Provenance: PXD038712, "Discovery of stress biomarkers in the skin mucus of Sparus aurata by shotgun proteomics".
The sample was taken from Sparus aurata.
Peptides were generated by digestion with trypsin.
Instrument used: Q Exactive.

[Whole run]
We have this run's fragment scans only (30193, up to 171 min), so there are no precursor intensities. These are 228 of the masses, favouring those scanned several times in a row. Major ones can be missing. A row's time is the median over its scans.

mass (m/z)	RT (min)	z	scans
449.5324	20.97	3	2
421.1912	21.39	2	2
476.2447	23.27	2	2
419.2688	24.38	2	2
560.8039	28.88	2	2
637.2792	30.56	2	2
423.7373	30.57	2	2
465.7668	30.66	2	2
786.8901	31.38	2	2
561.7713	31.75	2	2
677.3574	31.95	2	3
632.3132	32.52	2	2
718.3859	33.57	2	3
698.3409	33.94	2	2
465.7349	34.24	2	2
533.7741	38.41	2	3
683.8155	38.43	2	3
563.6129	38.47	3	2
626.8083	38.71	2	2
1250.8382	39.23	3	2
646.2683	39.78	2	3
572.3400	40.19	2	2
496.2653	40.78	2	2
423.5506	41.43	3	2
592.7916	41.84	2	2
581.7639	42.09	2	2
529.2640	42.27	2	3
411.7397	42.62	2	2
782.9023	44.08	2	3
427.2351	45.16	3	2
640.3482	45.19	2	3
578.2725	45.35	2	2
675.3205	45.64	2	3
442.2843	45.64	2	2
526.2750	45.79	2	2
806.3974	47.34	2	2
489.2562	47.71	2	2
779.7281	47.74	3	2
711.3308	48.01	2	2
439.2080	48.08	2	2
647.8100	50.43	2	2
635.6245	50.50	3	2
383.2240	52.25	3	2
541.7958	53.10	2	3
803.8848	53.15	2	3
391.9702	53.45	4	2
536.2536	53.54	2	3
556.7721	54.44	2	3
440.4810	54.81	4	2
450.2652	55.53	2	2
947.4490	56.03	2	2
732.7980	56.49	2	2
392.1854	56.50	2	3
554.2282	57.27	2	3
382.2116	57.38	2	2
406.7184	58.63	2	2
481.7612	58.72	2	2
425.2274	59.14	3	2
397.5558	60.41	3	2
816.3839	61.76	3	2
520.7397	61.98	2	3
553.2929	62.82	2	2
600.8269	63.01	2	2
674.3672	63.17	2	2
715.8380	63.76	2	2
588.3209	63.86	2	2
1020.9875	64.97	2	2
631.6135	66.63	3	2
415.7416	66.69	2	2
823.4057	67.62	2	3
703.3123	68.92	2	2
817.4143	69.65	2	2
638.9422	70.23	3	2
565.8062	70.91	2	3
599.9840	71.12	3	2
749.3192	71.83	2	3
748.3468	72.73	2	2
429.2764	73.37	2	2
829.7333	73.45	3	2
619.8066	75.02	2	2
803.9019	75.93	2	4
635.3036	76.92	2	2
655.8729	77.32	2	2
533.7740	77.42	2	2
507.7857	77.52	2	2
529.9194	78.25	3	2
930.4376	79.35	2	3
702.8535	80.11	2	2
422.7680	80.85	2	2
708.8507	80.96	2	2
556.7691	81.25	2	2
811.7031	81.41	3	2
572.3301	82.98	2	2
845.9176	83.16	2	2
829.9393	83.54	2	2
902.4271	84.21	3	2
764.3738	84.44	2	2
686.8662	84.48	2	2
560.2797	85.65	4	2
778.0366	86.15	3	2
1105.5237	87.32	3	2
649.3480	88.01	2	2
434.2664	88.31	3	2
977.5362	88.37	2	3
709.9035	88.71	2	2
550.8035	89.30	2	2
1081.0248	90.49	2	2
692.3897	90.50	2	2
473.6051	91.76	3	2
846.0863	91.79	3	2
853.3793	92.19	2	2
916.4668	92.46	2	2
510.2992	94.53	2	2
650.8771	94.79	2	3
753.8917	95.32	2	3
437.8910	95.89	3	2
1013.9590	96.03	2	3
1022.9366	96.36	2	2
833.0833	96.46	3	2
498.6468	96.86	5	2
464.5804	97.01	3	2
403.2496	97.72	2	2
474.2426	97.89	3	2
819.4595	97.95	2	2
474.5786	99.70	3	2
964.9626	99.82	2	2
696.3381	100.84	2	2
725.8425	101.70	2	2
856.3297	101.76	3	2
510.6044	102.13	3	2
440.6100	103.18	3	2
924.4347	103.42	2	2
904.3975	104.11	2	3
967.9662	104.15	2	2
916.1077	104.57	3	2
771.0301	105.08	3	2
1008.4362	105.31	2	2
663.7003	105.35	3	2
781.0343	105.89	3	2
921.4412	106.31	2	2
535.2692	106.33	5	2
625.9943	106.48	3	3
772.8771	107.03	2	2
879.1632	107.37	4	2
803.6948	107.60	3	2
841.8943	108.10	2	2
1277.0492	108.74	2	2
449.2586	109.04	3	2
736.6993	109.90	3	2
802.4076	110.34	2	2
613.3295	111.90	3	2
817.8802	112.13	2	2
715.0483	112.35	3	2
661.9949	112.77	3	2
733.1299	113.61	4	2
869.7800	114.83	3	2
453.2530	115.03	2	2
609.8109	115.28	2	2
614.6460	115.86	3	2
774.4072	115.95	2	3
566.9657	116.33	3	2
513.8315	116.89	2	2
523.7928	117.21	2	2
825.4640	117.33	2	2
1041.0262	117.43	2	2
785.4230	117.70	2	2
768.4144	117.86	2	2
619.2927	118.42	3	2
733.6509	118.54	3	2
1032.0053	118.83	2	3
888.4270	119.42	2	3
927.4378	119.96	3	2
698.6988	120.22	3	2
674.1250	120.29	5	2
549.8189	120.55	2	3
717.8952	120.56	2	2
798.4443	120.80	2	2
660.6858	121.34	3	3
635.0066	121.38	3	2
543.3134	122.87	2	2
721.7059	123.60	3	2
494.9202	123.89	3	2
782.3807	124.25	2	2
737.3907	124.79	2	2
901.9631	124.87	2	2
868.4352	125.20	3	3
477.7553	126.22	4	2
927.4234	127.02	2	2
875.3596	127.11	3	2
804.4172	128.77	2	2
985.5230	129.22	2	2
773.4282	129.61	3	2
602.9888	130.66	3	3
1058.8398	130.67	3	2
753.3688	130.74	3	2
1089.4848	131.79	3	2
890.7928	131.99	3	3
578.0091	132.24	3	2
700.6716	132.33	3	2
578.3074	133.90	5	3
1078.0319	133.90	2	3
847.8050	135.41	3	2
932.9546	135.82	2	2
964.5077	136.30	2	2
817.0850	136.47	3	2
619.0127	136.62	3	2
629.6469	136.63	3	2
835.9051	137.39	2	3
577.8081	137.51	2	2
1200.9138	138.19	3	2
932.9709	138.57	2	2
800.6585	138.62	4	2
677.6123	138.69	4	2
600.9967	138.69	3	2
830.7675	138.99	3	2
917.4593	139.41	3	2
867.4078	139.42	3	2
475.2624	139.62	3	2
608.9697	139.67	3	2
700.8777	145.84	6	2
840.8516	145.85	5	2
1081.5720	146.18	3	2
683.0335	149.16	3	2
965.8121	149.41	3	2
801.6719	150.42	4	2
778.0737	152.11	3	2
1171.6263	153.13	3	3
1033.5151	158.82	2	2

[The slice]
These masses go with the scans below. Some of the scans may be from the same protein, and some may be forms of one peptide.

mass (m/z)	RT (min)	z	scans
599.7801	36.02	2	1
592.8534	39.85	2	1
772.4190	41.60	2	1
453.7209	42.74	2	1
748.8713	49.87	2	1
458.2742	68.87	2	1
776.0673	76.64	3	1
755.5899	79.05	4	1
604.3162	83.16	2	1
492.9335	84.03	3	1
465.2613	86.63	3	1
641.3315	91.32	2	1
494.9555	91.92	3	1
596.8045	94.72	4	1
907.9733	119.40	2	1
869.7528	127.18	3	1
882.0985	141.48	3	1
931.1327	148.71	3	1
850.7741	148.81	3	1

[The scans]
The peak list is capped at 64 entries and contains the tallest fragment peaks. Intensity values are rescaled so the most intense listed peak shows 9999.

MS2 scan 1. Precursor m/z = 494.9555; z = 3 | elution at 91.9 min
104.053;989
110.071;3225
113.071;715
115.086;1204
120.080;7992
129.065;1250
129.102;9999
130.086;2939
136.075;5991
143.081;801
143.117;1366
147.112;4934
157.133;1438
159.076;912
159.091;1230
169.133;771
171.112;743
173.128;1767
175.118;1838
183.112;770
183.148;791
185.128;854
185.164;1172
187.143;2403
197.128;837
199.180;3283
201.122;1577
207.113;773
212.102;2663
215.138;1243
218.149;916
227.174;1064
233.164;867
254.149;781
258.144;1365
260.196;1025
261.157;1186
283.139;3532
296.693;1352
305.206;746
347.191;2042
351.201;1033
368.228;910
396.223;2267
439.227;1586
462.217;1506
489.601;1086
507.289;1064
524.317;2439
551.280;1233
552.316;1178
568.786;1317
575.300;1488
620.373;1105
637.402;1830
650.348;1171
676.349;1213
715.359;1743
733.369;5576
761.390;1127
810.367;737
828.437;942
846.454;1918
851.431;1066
Putative IDs:
1) LKPNALIGTLDAEK (almost certain, 99%)
Annotation: y1 147.112, y3 347.191, y4 462.217, y5 575.300, y6 676.349, y7 733.369, y8 846.454, b5 524.317, b6 637.402, y1-H2O 129.102, y1-NH3 130.086, y2-H2O 258.144, y7-H2O 715.359, y8-H2O 828.437, b5-NH3 507.289, b5-NH3++ 254.149, b6-NH3 620.373, int PNA 283.139, int PNAL 396.223

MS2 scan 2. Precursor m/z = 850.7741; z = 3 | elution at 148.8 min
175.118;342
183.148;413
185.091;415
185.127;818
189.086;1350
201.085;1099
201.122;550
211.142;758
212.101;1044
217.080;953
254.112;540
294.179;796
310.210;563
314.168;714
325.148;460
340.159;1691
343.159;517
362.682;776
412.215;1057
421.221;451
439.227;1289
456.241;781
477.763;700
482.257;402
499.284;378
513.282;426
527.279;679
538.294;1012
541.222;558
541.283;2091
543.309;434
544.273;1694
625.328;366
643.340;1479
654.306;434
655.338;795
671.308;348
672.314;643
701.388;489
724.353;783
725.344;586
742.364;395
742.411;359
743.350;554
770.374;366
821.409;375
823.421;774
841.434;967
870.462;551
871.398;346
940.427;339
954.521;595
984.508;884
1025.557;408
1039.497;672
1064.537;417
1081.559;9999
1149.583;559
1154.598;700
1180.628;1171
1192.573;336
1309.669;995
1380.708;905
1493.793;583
Putative IDs:
1) DTPSSALAQSVLAEVPNQVVSYFK (almost certain, 99%)
Annotation: y2 294.179, y4 544.273, y5 643.340, y6 742.411, y7 870.462, y8 984.508, y9 1081.559, y9++ 541.283, y10 1180.628, y11 1309.669, y11++ 655.338, y12 1380.708, y13 1493.793, b2 217.080, b7 672.314, b8 743.350, y5-H2O 625.328, y9-NH3 1064.537, b6-H2O 541.222, b7-H2O 654.306, b8-H2O 725.344, b10-H2O 940.427, b11-H2O 1039.497, a2 189.086, int PS 185.091, int AL 185.127, int AE 201.085, int PN 212.101, int LAE 314.168, int PNQ 340.159, int PSSA 343.159, int VPNQ 439.227, int PSSAL 456.241, int PSSALA 527.279, int PNQVV 538.294

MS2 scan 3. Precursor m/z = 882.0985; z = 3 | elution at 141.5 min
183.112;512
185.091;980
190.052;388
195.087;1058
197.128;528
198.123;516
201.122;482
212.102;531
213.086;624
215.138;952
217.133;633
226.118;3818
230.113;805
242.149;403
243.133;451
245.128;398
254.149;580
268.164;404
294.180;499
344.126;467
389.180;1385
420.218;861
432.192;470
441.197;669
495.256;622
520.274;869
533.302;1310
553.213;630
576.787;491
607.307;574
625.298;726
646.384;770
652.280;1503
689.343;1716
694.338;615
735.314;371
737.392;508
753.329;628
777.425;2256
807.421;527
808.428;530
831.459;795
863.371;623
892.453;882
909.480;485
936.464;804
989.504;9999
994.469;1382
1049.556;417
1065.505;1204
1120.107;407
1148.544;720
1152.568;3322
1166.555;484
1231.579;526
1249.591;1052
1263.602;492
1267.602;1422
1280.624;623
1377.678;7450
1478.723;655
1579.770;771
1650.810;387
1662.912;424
Putative IDs:
1) GHN(deam)GWVTQIATTPQYPDMILSASR (highly likely, 95%)
Annotation: y4 420.218, y5 533.302, y6 646.384, y7 777.425, y8 892.453, y9 989.504, y9++ 495.256, y10 1152.568, y10++ 576.787, y11 1280.624, y12 1377.678, y12++ 689.343, y13 1478.723, y14 1579.770, y15 1650.810, b2 195.087, b5 553.213, b6 652.280, b7 753.329, b8++ 441.197, b9 994.469, b10 1065.505, b11 1166.555, b12 1267.602, y11-NH3 1263.602, b7-H2O 735.314, b8-H2O 863.371, b8-H2O++ 432.192, b11-H2O 1148.544, b12-H2O 1249.591, b12-H2O++ 625.298, int VT-H2O 183.112, int PD-CO 185.091, int PQ-CO 198.123, int VT 201.122, int TQ-H2O 212.102, int PD 213.086, int PQ 226.118, int TQ 230.113, int QI 242.149, int MI 245.128, int PDM 344.126, int PQY 389.180

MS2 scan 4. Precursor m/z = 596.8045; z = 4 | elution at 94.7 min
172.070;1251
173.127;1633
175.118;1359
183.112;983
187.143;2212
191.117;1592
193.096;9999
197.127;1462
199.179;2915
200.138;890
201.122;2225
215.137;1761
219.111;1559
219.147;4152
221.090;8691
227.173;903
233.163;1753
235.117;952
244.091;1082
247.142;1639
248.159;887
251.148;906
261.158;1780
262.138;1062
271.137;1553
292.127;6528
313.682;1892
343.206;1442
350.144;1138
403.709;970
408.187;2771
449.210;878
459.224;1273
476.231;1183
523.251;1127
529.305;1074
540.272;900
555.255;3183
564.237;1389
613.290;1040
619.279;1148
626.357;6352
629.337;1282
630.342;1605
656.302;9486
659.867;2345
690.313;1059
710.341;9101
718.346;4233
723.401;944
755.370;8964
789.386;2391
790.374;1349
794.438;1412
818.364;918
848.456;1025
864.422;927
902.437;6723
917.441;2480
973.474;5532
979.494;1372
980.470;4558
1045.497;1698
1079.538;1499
Putative IDs:
1) VSRYPDAQQLFVGNVPHDVDK (almost certain, 99%)
Annotation: y2 262.138, y4 476.231, y5 613.290, y6 710.341, y9 980.470, y10 1079.538, y10++ 540.272, b3 343.206, b6 718.346, b7 789.386, b8 917.441, b8++ 459.224, b9 1045.497, b9++ 523.251, int VGN 271.137, int PHD 350.144, int VPHD 449.210, int PHDVD 564.237

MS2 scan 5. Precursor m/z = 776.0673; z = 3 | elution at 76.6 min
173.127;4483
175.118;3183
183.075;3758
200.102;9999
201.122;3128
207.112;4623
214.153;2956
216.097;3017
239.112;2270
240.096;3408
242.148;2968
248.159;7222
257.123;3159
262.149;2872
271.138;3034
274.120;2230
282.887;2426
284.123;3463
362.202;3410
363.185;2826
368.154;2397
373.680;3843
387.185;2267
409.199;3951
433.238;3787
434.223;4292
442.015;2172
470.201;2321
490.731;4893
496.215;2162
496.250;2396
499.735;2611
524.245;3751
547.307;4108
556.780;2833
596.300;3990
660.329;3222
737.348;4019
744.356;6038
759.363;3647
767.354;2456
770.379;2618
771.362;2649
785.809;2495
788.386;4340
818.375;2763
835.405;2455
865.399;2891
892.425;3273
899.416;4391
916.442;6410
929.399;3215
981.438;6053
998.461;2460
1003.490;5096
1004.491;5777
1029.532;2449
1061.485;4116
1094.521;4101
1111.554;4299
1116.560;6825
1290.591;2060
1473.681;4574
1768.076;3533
Putative IDs:
1) QLQQEHAYLVSLQQQQQEK (almost certain, 99%)
Annotation: y5 660.329, y6 788.386, y7 916.442, y8 1029.532, y9 1116.560, b2 242.148, b7 835.405, b8 998.461, b8++ 499.735, b9 1111.554, y3-NH3 387.185, y6-NH3 771.362, y7-NH3 899.416, b6-H2O++ 373.680, b7-NH3 818.375, b7-H2O++ 409.199, b8-NH3 981.438, b8-H2O++ 490.731, b9-NH3 1094.521, a2 214.153, precursor-NH3+++ 770.379

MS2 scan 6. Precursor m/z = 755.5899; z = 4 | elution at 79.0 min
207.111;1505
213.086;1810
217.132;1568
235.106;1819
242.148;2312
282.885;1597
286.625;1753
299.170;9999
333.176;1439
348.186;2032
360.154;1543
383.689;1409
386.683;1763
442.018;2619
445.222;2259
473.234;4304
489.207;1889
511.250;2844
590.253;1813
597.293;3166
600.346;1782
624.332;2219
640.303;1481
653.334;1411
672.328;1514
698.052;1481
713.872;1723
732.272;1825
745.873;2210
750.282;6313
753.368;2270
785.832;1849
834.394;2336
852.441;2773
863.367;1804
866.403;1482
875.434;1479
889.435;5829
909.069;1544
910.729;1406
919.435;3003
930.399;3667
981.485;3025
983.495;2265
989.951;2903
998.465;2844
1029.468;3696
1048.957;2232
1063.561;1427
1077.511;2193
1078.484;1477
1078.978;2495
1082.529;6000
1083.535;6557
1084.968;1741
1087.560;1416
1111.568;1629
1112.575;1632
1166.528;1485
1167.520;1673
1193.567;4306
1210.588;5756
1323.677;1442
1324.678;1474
Putative IDs:
1) HTSYTC(cam)IC(cam)GTGNNSSVLHYGHAGAPNDK via the M+1 peak (highly likely, 90%)
Annotation: y4 473.234, y7 672.328, y9 866.403, y10 1029.468, y11 1166.528, y12++ 640.303, y18++ 919.435, y20++ 998.465, y21++ 1078.484, b4 489.207, b5 590.253, b6 750.282, b7 863.367, y20-NH3++ 989.951, b5-H2O++ 286.625, b6-H2O 732.272, y21++ 13C 1078.978

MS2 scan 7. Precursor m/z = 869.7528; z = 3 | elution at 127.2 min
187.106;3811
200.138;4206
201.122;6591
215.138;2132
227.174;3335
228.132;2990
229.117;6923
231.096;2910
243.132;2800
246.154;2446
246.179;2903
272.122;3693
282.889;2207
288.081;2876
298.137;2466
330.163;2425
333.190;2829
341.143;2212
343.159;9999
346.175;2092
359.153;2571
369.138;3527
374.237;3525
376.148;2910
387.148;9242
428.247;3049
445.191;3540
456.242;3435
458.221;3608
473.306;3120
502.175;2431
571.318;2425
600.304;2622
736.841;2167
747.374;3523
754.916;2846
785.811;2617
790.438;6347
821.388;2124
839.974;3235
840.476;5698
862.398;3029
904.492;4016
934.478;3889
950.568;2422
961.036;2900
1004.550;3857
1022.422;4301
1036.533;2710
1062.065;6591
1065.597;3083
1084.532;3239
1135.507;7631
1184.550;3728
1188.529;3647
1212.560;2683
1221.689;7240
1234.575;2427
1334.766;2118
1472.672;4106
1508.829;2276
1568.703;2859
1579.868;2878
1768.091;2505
Putative IDs:
1) VENILLNDQGNYVLC(cam)DFGSATHK (highly likely, 90%)
Annotation: y6 600.304, y7 747.374, y8 862.398, y9 1022.422, y10 1135.507, y11 1234.575, y14 1568.703, b2 229.117, b3 343.159, b4 456.242, a2 201.122, a4 428.247

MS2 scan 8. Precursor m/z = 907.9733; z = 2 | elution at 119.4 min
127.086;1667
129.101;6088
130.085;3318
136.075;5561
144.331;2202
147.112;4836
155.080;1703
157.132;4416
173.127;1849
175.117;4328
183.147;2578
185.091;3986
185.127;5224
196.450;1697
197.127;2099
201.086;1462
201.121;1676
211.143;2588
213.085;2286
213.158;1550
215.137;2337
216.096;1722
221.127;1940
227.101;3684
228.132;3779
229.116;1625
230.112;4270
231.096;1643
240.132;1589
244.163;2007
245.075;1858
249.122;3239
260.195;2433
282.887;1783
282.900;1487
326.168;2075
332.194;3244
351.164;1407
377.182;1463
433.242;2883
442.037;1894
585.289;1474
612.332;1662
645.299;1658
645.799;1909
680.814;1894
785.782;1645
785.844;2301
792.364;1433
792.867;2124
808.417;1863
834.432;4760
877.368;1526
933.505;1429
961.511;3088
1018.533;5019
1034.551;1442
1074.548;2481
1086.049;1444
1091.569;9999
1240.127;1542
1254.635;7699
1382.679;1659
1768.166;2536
Putative IDs:
1) ALFTQYGTVTEC(cam)AIIK (almost certain, 99%)
Annotation: y1 147.112, y2 260.195, y7 834.432, y8 933.505, y9 1034.551, y10 1091.569, y11 1254.635, y12 1382.679, b2 185.127, b3 332.194, b4 433.242, y1-H2O 129.101, y1-NH3 130.085, y10-NH3 1074.548, a2 157.132, int FTQ 377.182, Imm-Y 136.075

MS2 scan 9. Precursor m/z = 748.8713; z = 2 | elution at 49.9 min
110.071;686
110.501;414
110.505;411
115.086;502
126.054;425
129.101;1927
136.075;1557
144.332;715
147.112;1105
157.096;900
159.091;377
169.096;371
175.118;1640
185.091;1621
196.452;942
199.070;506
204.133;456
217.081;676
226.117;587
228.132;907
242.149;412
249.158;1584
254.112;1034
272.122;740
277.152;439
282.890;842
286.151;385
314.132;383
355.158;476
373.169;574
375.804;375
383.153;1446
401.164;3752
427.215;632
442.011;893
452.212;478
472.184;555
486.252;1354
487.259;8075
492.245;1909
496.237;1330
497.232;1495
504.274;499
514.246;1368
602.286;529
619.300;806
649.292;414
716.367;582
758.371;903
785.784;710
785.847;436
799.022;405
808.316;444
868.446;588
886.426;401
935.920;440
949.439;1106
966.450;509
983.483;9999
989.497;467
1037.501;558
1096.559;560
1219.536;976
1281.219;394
Putative IDs:
1) SPSELPQGVDPSQR (almost certain, 99%)
Annotation: y1 175.118, y4 487.259, y5 602.286, y7 758.371, y8 886.426, y9 983.483, y9++ 492.245, y10 1096.559, b2 185.091, b3 272.122, b4 401.164, b5 514.246, y2-NH3 286.151, y9-NH3 966.450, b3-H2O 254.112, b4-H2O 383.153, b5-H2O 496.237, a2 157.096, a4 373.169, a5 486.252, int SE-H2O 199.070, int SE 217.081, int PQ 226.117, int PSE 314.132, int PSEL 427.215, int PQGVD 497.232

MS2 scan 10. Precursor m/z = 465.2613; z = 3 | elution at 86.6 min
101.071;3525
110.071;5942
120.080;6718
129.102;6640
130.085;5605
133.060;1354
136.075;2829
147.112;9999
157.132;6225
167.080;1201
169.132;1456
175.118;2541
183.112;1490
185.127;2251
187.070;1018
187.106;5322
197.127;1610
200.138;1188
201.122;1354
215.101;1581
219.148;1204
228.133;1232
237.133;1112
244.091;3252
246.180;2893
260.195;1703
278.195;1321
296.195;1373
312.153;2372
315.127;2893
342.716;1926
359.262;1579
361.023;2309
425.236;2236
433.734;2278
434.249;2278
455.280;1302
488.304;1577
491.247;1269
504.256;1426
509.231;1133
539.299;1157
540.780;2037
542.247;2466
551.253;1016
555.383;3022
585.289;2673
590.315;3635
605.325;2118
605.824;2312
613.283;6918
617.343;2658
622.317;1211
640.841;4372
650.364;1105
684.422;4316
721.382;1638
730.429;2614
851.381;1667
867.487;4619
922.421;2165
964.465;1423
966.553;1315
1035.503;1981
Putative IDs:
1) LADQVHLEELVK (almost certain, 99%)
Annotation: y1 147.112, y2 246.180, y3 359.262, y4 488.304, y5 617.343, y6 730.429, y7 867.487, y7++ 434.249, y8 966.553, y10++ 605.325, y11++ 640.841, b2 185.127, b9 1035.503, y1-H2O 129.102, y1-NH3 130.085, y9-NH3++ 539.299, a2 157.132, int ADQ 315.127, int HLEE 509.231, Imm-Q 101.071, Imm-H 110.071, y10++ 13C 605.824

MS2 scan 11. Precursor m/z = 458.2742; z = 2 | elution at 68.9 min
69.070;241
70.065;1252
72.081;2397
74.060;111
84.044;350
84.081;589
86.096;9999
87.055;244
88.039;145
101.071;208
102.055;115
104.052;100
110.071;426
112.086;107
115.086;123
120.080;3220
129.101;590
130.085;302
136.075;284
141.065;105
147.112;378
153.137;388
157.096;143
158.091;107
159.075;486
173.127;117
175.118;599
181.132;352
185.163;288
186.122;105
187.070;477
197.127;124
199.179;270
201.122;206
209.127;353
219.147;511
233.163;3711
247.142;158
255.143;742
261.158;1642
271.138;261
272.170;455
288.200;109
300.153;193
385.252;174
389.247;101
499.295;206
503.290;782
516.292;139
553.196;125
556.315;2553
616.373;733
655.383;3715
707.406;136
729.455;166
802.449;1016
Putative IDs:
1) IFVGNLPR (almost certain, 99%)
Annotation: y1 175.118, y2 272.170, y3 385.252, y4 499.295, y5 556.315, y6 655.383, y7 802.449, b2 261.158, y1-NH3 158.091, y2-NH3 255.143, a2 233.163, int VG-CO 129.101, int VG 157.096, int FV-CO 219.147, int FV 247.142, int VGN 271.138, Imm-P 70.065, Imm-V 72.081, Imm-L/I 86.096, Imm-N 87.055, Imm-R-NH3 112.086, Imm-F 120.080

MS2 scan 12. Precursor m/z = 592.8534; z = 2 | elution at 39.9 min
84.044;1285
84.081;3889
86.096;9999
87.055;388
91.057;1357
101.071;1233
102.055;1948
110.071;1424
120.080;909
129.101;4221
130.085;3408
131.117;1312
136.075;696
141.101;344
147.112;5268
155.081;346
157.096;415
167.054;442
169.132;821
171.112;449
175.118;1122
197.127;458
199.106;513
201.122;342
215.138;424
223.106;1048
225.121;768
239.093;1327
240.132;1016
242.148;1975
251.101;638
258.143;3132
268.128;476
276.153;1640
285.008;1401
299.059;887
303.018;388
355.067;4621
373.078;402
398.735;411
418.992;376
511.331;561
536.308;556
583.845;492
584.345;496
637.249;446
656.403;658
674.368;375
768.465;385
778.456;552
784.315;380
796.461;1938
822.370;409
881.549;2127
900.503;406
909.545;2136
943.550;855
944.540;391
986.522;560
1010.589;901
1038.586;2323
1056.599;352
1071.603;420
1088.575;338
Putative IDs:
1) IQLRPTSIEK (almost certain, 99%)
Annotation: y1 147.112, y2 276.153, y6 674.368, y8 943.550, y9 1071.603, y9++ 536.308, b2 242.148, b4 511.331, b7 796.461, b7++ 398.735, b8 909.545, b9 1038.586, y1-H2O 129.101, y1-NH3 130.085, y2-H2O 258.143, b2-NH3 225.121, b7-H2O 778.456, a7 768.465, a8 881.549, a9 1010.589, precursor-H2O++ 583.845, int PT-CO 171.112, int PT 199.106, int SI 201.122, Imm-E-H2O 84.044, Imm-K-NH3 84.081, Imm-L/I 86.096, Imm-Q 101.071, Imm-E 102.055, precursor-H2O++ 13C 584.345

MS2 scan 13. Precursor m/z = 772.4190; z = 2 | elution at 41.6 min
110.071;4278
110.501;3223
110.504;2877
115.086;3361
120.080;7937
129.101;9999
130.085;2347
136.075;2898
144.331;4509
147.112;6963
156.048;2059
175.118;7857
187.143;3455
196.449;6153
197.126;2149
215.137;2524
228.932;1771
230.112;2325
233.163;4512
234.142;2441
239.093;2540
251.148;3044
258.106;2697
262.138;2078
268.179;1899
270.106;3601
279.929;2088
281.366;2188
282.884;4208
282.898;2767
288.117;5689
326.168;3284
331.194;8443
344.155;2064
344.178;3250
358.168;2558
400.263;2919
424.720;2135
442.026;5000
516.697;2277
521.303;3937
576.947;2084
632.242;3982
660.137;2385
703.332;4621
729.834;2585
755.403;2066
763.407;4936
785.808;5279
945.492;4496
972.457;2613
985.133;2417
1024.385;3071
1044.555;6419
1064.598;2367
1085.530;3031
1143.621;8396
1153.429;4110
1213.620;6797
Putative IDs:
1) EGTIVVTRVEEPSK (almost certain, 99%)
Annotation: y1 147.112, y2 234.142, y3 331.194, y8 945.492, y9 1044.555, y10 1143.621, b3 288.117, b11 1213.620, y1-H2O 129.101, y1-NH3 130.085, b3-H2O 270.106, precursor-H2O++ 763.407

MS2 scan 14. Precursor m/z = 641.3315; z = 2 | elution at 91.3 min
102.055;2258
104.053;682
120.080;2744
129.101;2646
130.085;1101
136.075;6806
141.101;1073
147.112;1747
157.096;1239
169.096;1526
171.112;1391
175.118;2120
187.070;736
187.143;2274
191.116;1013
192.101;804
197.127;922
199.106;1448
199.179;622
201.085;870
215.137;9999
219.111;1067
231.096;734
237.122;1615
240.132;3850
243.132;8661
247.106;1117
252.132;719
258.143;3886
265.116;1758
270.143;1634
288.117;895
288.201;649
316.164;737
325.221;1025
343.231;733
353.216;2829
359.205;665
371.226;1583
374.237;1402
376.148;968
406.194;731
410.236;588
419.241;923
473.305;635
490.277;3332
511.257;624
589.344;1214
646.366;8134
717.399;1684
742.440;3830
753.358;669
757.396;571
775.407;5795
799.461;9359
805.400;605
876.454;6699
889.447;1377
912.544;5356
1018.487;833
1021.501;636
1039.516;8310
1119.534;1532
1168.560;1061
Putative IDs:
1) LEYTEGVAMLR (almost certain, 99%)
Annotation: y1 175.118, y2 288.201, y3 419.241, y4 490.277, y5 589.344, y6 646.366, y7 775.407, y8 876.454, y9 1039.516, y10 1168.560, b2 243.132, b3 406.194, y7-H2O 757.396, y9-H2O 1021.501, y9-H2O++ 511.257, a2 215.137, int GV-CO 129.101, int GV 157.096, int VA 171.112, int EG 187.070, int TE 231.096, int YT-CO 237.122, int YT-H2O 247.106, int YT 265.116, int TEG 288.117, Imm-E 102.055, Imm-M 104.053, Imm-Y 136.075

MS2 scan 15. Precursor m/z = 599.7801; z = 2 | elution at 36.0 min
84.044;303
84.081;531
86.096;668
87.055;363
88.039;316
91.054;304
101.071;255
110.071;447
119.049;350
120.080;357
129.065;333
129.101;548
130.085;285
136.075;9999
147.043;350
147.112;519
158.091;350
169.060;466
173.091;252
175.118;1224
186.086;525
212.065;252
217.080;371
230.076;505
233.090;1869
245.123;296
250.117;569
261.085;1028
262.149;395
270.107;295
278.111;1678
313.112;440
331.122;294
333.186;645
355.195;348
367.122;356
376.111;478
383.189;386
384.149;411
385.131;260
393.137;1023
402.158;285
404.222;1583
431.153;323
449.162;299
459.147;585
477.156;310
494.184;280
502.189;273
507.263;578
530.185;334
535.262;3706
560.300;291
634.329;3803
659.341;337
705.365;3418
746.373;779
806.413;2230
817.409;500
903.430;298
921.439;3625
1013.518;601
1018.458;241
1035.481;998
Putative IDs:
1) YNDTAVMAASR (almost certain, 99%)
Annotation: y1 175.118, y2 262.149, y3 333.186, y4 404.222, y5 535.262, y6 634.329, y7 705.365, y8 806.413, y9 921.439, y10 1035.481, b2 278.111, b3 393.137, b4 494.184, y1-NH3 158.091, y2-NH3 245.123, y9-H2O 903.430, y10-NH3 1018.458, b2-NH3 261.085, b3-NH3 376.111, b4-NH3 477.156, a2 250.117, int TA 173.091, int DT 217.080, int ND 230.076, int NDT-H2O 313.112, int NDT 331.122, int NDTA 402.158, Imm-N 87.055, Imm-D 88.039, Imm-Y 136.075

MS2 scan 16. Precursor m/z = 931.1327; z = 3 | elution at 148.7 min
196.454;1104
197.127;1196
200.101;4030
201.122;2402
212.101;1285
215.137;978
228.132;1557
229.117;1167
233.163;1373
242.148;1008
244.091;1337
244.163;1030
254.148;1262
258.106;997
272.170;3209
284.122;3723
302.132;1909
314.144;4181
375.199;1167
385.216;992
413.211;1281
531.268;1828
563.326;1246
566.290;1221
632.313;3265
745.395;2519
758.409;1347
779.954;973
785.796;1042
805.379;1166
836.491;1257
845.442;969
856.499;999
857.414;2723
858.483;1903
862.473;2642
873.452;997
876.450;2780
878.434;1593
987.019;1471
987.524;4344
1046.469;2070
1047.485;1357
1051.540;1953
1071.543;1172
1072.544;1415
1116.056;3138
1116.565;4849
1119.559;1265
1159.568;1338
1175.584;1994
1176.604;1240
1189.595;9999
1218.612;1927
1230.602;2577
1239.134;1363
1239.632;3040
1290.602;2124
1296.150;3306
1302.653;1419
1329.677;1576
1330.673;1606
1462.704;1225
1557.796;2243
Putative IDs:
1) GFGGVRIEDDIAVTADGMELLTC(cam)VPR (highly likely, 90%)
Annotation: y2 272.170, y4 531.268, y5 632.313, y6 745.395, y7 858.483, y8 987.524, y10 1175.584, y11 1290.602, y13 1462.704, y16++ 873.452, b11 1159.568, b12 1230.602, b13 1329.677, int ADG 244.091, b13 13C 1330.673

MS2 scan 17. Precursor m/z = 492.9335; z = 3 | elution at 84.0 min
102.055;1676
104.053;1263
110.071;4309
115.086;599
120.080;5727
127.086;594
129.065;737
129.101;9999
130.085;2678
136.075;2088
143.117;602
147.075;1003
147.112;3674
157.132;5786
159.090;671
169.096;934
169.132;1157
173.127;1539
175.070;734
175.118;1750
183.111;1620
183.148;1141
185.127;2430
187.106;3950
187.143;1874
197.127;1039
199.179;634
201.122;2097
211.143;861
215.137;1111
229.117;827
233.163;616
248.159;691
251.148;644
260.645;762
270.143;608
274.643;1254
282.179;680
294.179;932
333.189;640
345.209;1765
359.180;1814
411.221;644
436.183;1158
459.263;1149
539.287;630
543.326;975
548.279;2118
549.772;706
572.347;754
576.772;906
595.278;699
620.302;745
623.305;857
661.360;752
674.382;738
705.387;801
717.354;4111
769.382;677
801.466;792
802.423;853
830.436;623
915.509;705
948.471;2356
Putative IDs:
1) VPLAEHLPAIC(cam)EK (almost certain, 99%)
Annotation: y1 147.112, y3 436.183, y5 620.302, y6 717.354, y6++ 359.180, y7 830.436, b2 197.127, y1-H2O 129.101, y1-NH3 130.085, a2 169.132, int PLA 282.179, int PLAE 411.221, int PLAEH 548.279, int PLAEHL 661.360, Imm-E 102.055, Imm-H 110.071

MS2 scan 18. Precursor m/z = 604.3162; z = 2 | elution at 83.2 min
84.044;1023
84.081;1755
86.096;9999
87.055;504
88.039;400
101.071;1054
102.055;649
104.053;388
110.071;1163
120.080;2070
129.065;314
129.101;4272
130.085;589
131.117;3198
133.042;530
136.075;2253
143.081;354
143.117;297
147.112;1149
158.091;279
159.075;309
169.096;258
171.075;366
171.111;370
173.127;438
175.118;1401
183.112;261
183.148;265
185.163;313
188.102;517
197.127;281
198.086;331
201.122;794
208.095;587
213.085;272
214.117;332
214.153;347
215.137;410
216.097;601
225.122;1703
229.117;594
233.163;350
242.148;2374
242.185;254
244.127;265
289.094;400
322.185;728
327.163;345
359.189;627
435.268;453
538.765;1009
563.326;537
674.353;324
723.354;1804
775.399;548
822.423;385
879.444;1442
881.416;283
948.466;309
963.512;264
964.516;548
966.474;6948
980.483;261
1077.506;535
Putative IDs:
1) LQSGVC(cam)QLFR (almost certain, 99%)
Annotation: y1 175.118, y2 322.185, y3 435.268, y4 563.326, y5 723.354, y6 822.423, y7 879.444, y8 966.474, b2 242.148, y1-NH3 158.091, y8-H2O 948.466, y9-NH3 1077.506, y9-H2O++ 538.765, b2-NH3 225.122, a2 214.153, int QS-CO 188.102, int QS-H2O 198.086, int QS 216.097, int SGV 244.127, int C(cam)Q 289.094, Imm-Q-NH3 84.044, Imm-L/I 86.096, Imm-Q 101.071, Imm-F 120.080, Imm-C(cam) 133.042

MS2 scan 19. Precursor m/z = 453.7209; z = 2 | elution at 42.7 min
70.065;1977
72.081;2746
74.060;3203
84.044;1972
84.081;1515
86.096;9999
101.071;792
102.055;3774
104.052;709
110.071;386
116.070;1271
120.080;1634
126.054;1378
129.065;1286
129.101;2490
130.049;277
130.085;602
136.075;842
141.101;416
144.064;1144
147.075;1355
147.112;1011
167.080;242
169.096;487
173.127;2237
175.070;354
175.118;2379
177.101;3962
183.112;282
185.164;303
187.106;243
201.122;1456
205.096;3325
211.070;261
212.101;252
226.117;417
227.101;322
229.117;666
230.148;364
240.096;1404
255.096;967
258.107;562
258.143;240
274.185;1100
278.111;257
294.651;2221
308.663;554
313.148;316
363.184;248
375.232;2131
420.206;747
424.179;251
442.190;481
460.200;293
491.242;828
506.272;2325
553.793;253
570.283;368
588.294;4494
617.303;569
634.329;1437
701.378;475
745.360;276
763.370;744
Putative IDs:
1) (ac)-TEQMTVR (almost certain, 99%)
Annotation: y1 175.118, y2 274.185, y3 375.232, y4 506.272, y5 634.329, y6 763.370, b1 144.064, y5-NH3 617.303, y5-H2O++ 308.663, y6-H2O 745.360, b2-H2O 255.096, a1 116.070, Imm-V 72.081, Imm-T 74.060, Imm-E-H2O 84.044, Imm-Q 101.071, Imm-E 102.055, Imm-M 104.052
Another precursor seems to contribute: GFLPAGSEK [z=2] - y1 147.112, b2 205.096, y3 363.184, y4 420.206, y5 491.242, y6 588.294, y7 701.378

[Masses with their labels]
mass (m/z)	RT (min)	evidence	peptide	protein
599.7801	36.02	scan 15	YNDTAVMAASR	Deoxycytidylate deaminase (A0A671XA58)
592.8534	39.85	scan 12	IQLRPTSIEK	GMPPB
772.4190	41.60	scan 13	EGTIVVTRVEEPSK	GMPPB
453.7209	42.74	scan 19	(ac)-TEQMTVR	RACK1
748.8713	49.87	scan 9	SPSELPQGVDPSQR	VILL
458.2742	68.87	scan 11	IFVGNLPR	RNA binding motif protein 4.3 (A0A671XU97)
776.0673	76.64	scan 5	QLQQEHAYLVSLQQQQQEK	MINK1
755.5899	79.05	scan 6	HTSYTC(cam)IC(cam)GTGNNSSVLHYGHAGAPNDK via the M+1 peak	PEPD
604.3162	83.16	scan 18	LQSGVC(cam)QLFR	DARS1
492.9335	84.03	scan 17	VPLAEHLPAIC(cam)EK	COBLL1
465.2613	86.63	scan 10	LADQVHLEELVK	PEPD
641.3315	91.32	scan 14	LEYTEGVAMLR	DARS1
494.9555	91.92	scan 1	LKPNALIGTLDAEK	COBLL1
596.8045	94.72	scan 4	VSRYPDAQQLFVGNVPHDVDK	G3BP1
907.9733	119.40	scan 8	ALFTQYGTVTEC(cam)AIIK	RNA binding motif protein 4.3 (A0A671XU97)
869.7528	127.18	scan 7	VENILLNDQGNYVLC(cam)DFGSATHK	BMP2K
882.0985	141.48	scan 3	GHN(deam)GWVTQIATTPQYPDMILSASR	RACK1
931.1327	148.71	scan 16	GFGGVRIEDDIAVTADGMELLTC(cam)VPR	PEPD
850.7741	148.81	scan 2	DTPSSALAQSVLAEVPNQVVSYFK	CPNE1

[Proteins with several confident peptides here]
- Scans 1 and 17: 2 peptides of Cordon-bleu WH2 repeat protein like 1 (COBLL1, A0A671XJD6). These scans cover residues 139-152 and 195-207 of its 1053 residues.
- Scans 3 and 19: 2 peptides of Small ribosomal subunit protein RACK1 (RACK1, A0A671VDH3). These scans cover residues 2-8 and 13-36 of its 317 residues.
- Scans 6, 10 and 16: 3 peptides of Xaa-Pro dipeptidase (PEPD, A0A671XC45). These scans cover residues 238-265, 332-343 and 445-470 of its 494 residues.
- Scans 8 and 11: 2 peptides of RNA binding motif protein 4.3 (LOC115589474, A0A671XU97). These scans cover residues 4-11 and 20-35 of its 346 residues.
- Scans 12 and 13: 2 peptides of mannose-1-phosphate guanylyltransferase (GMPPB, A0A671XWE4). These scans cover residues 135-148 and 191-200 of its 365 residues.
- Scans 14 and 18: 2 peptides of Aspartate--tRNA ligase, cytoplasmic (DARS1, A0A671XKG4). These scans cover residues 228-237 and 376-386 of its 531 residues.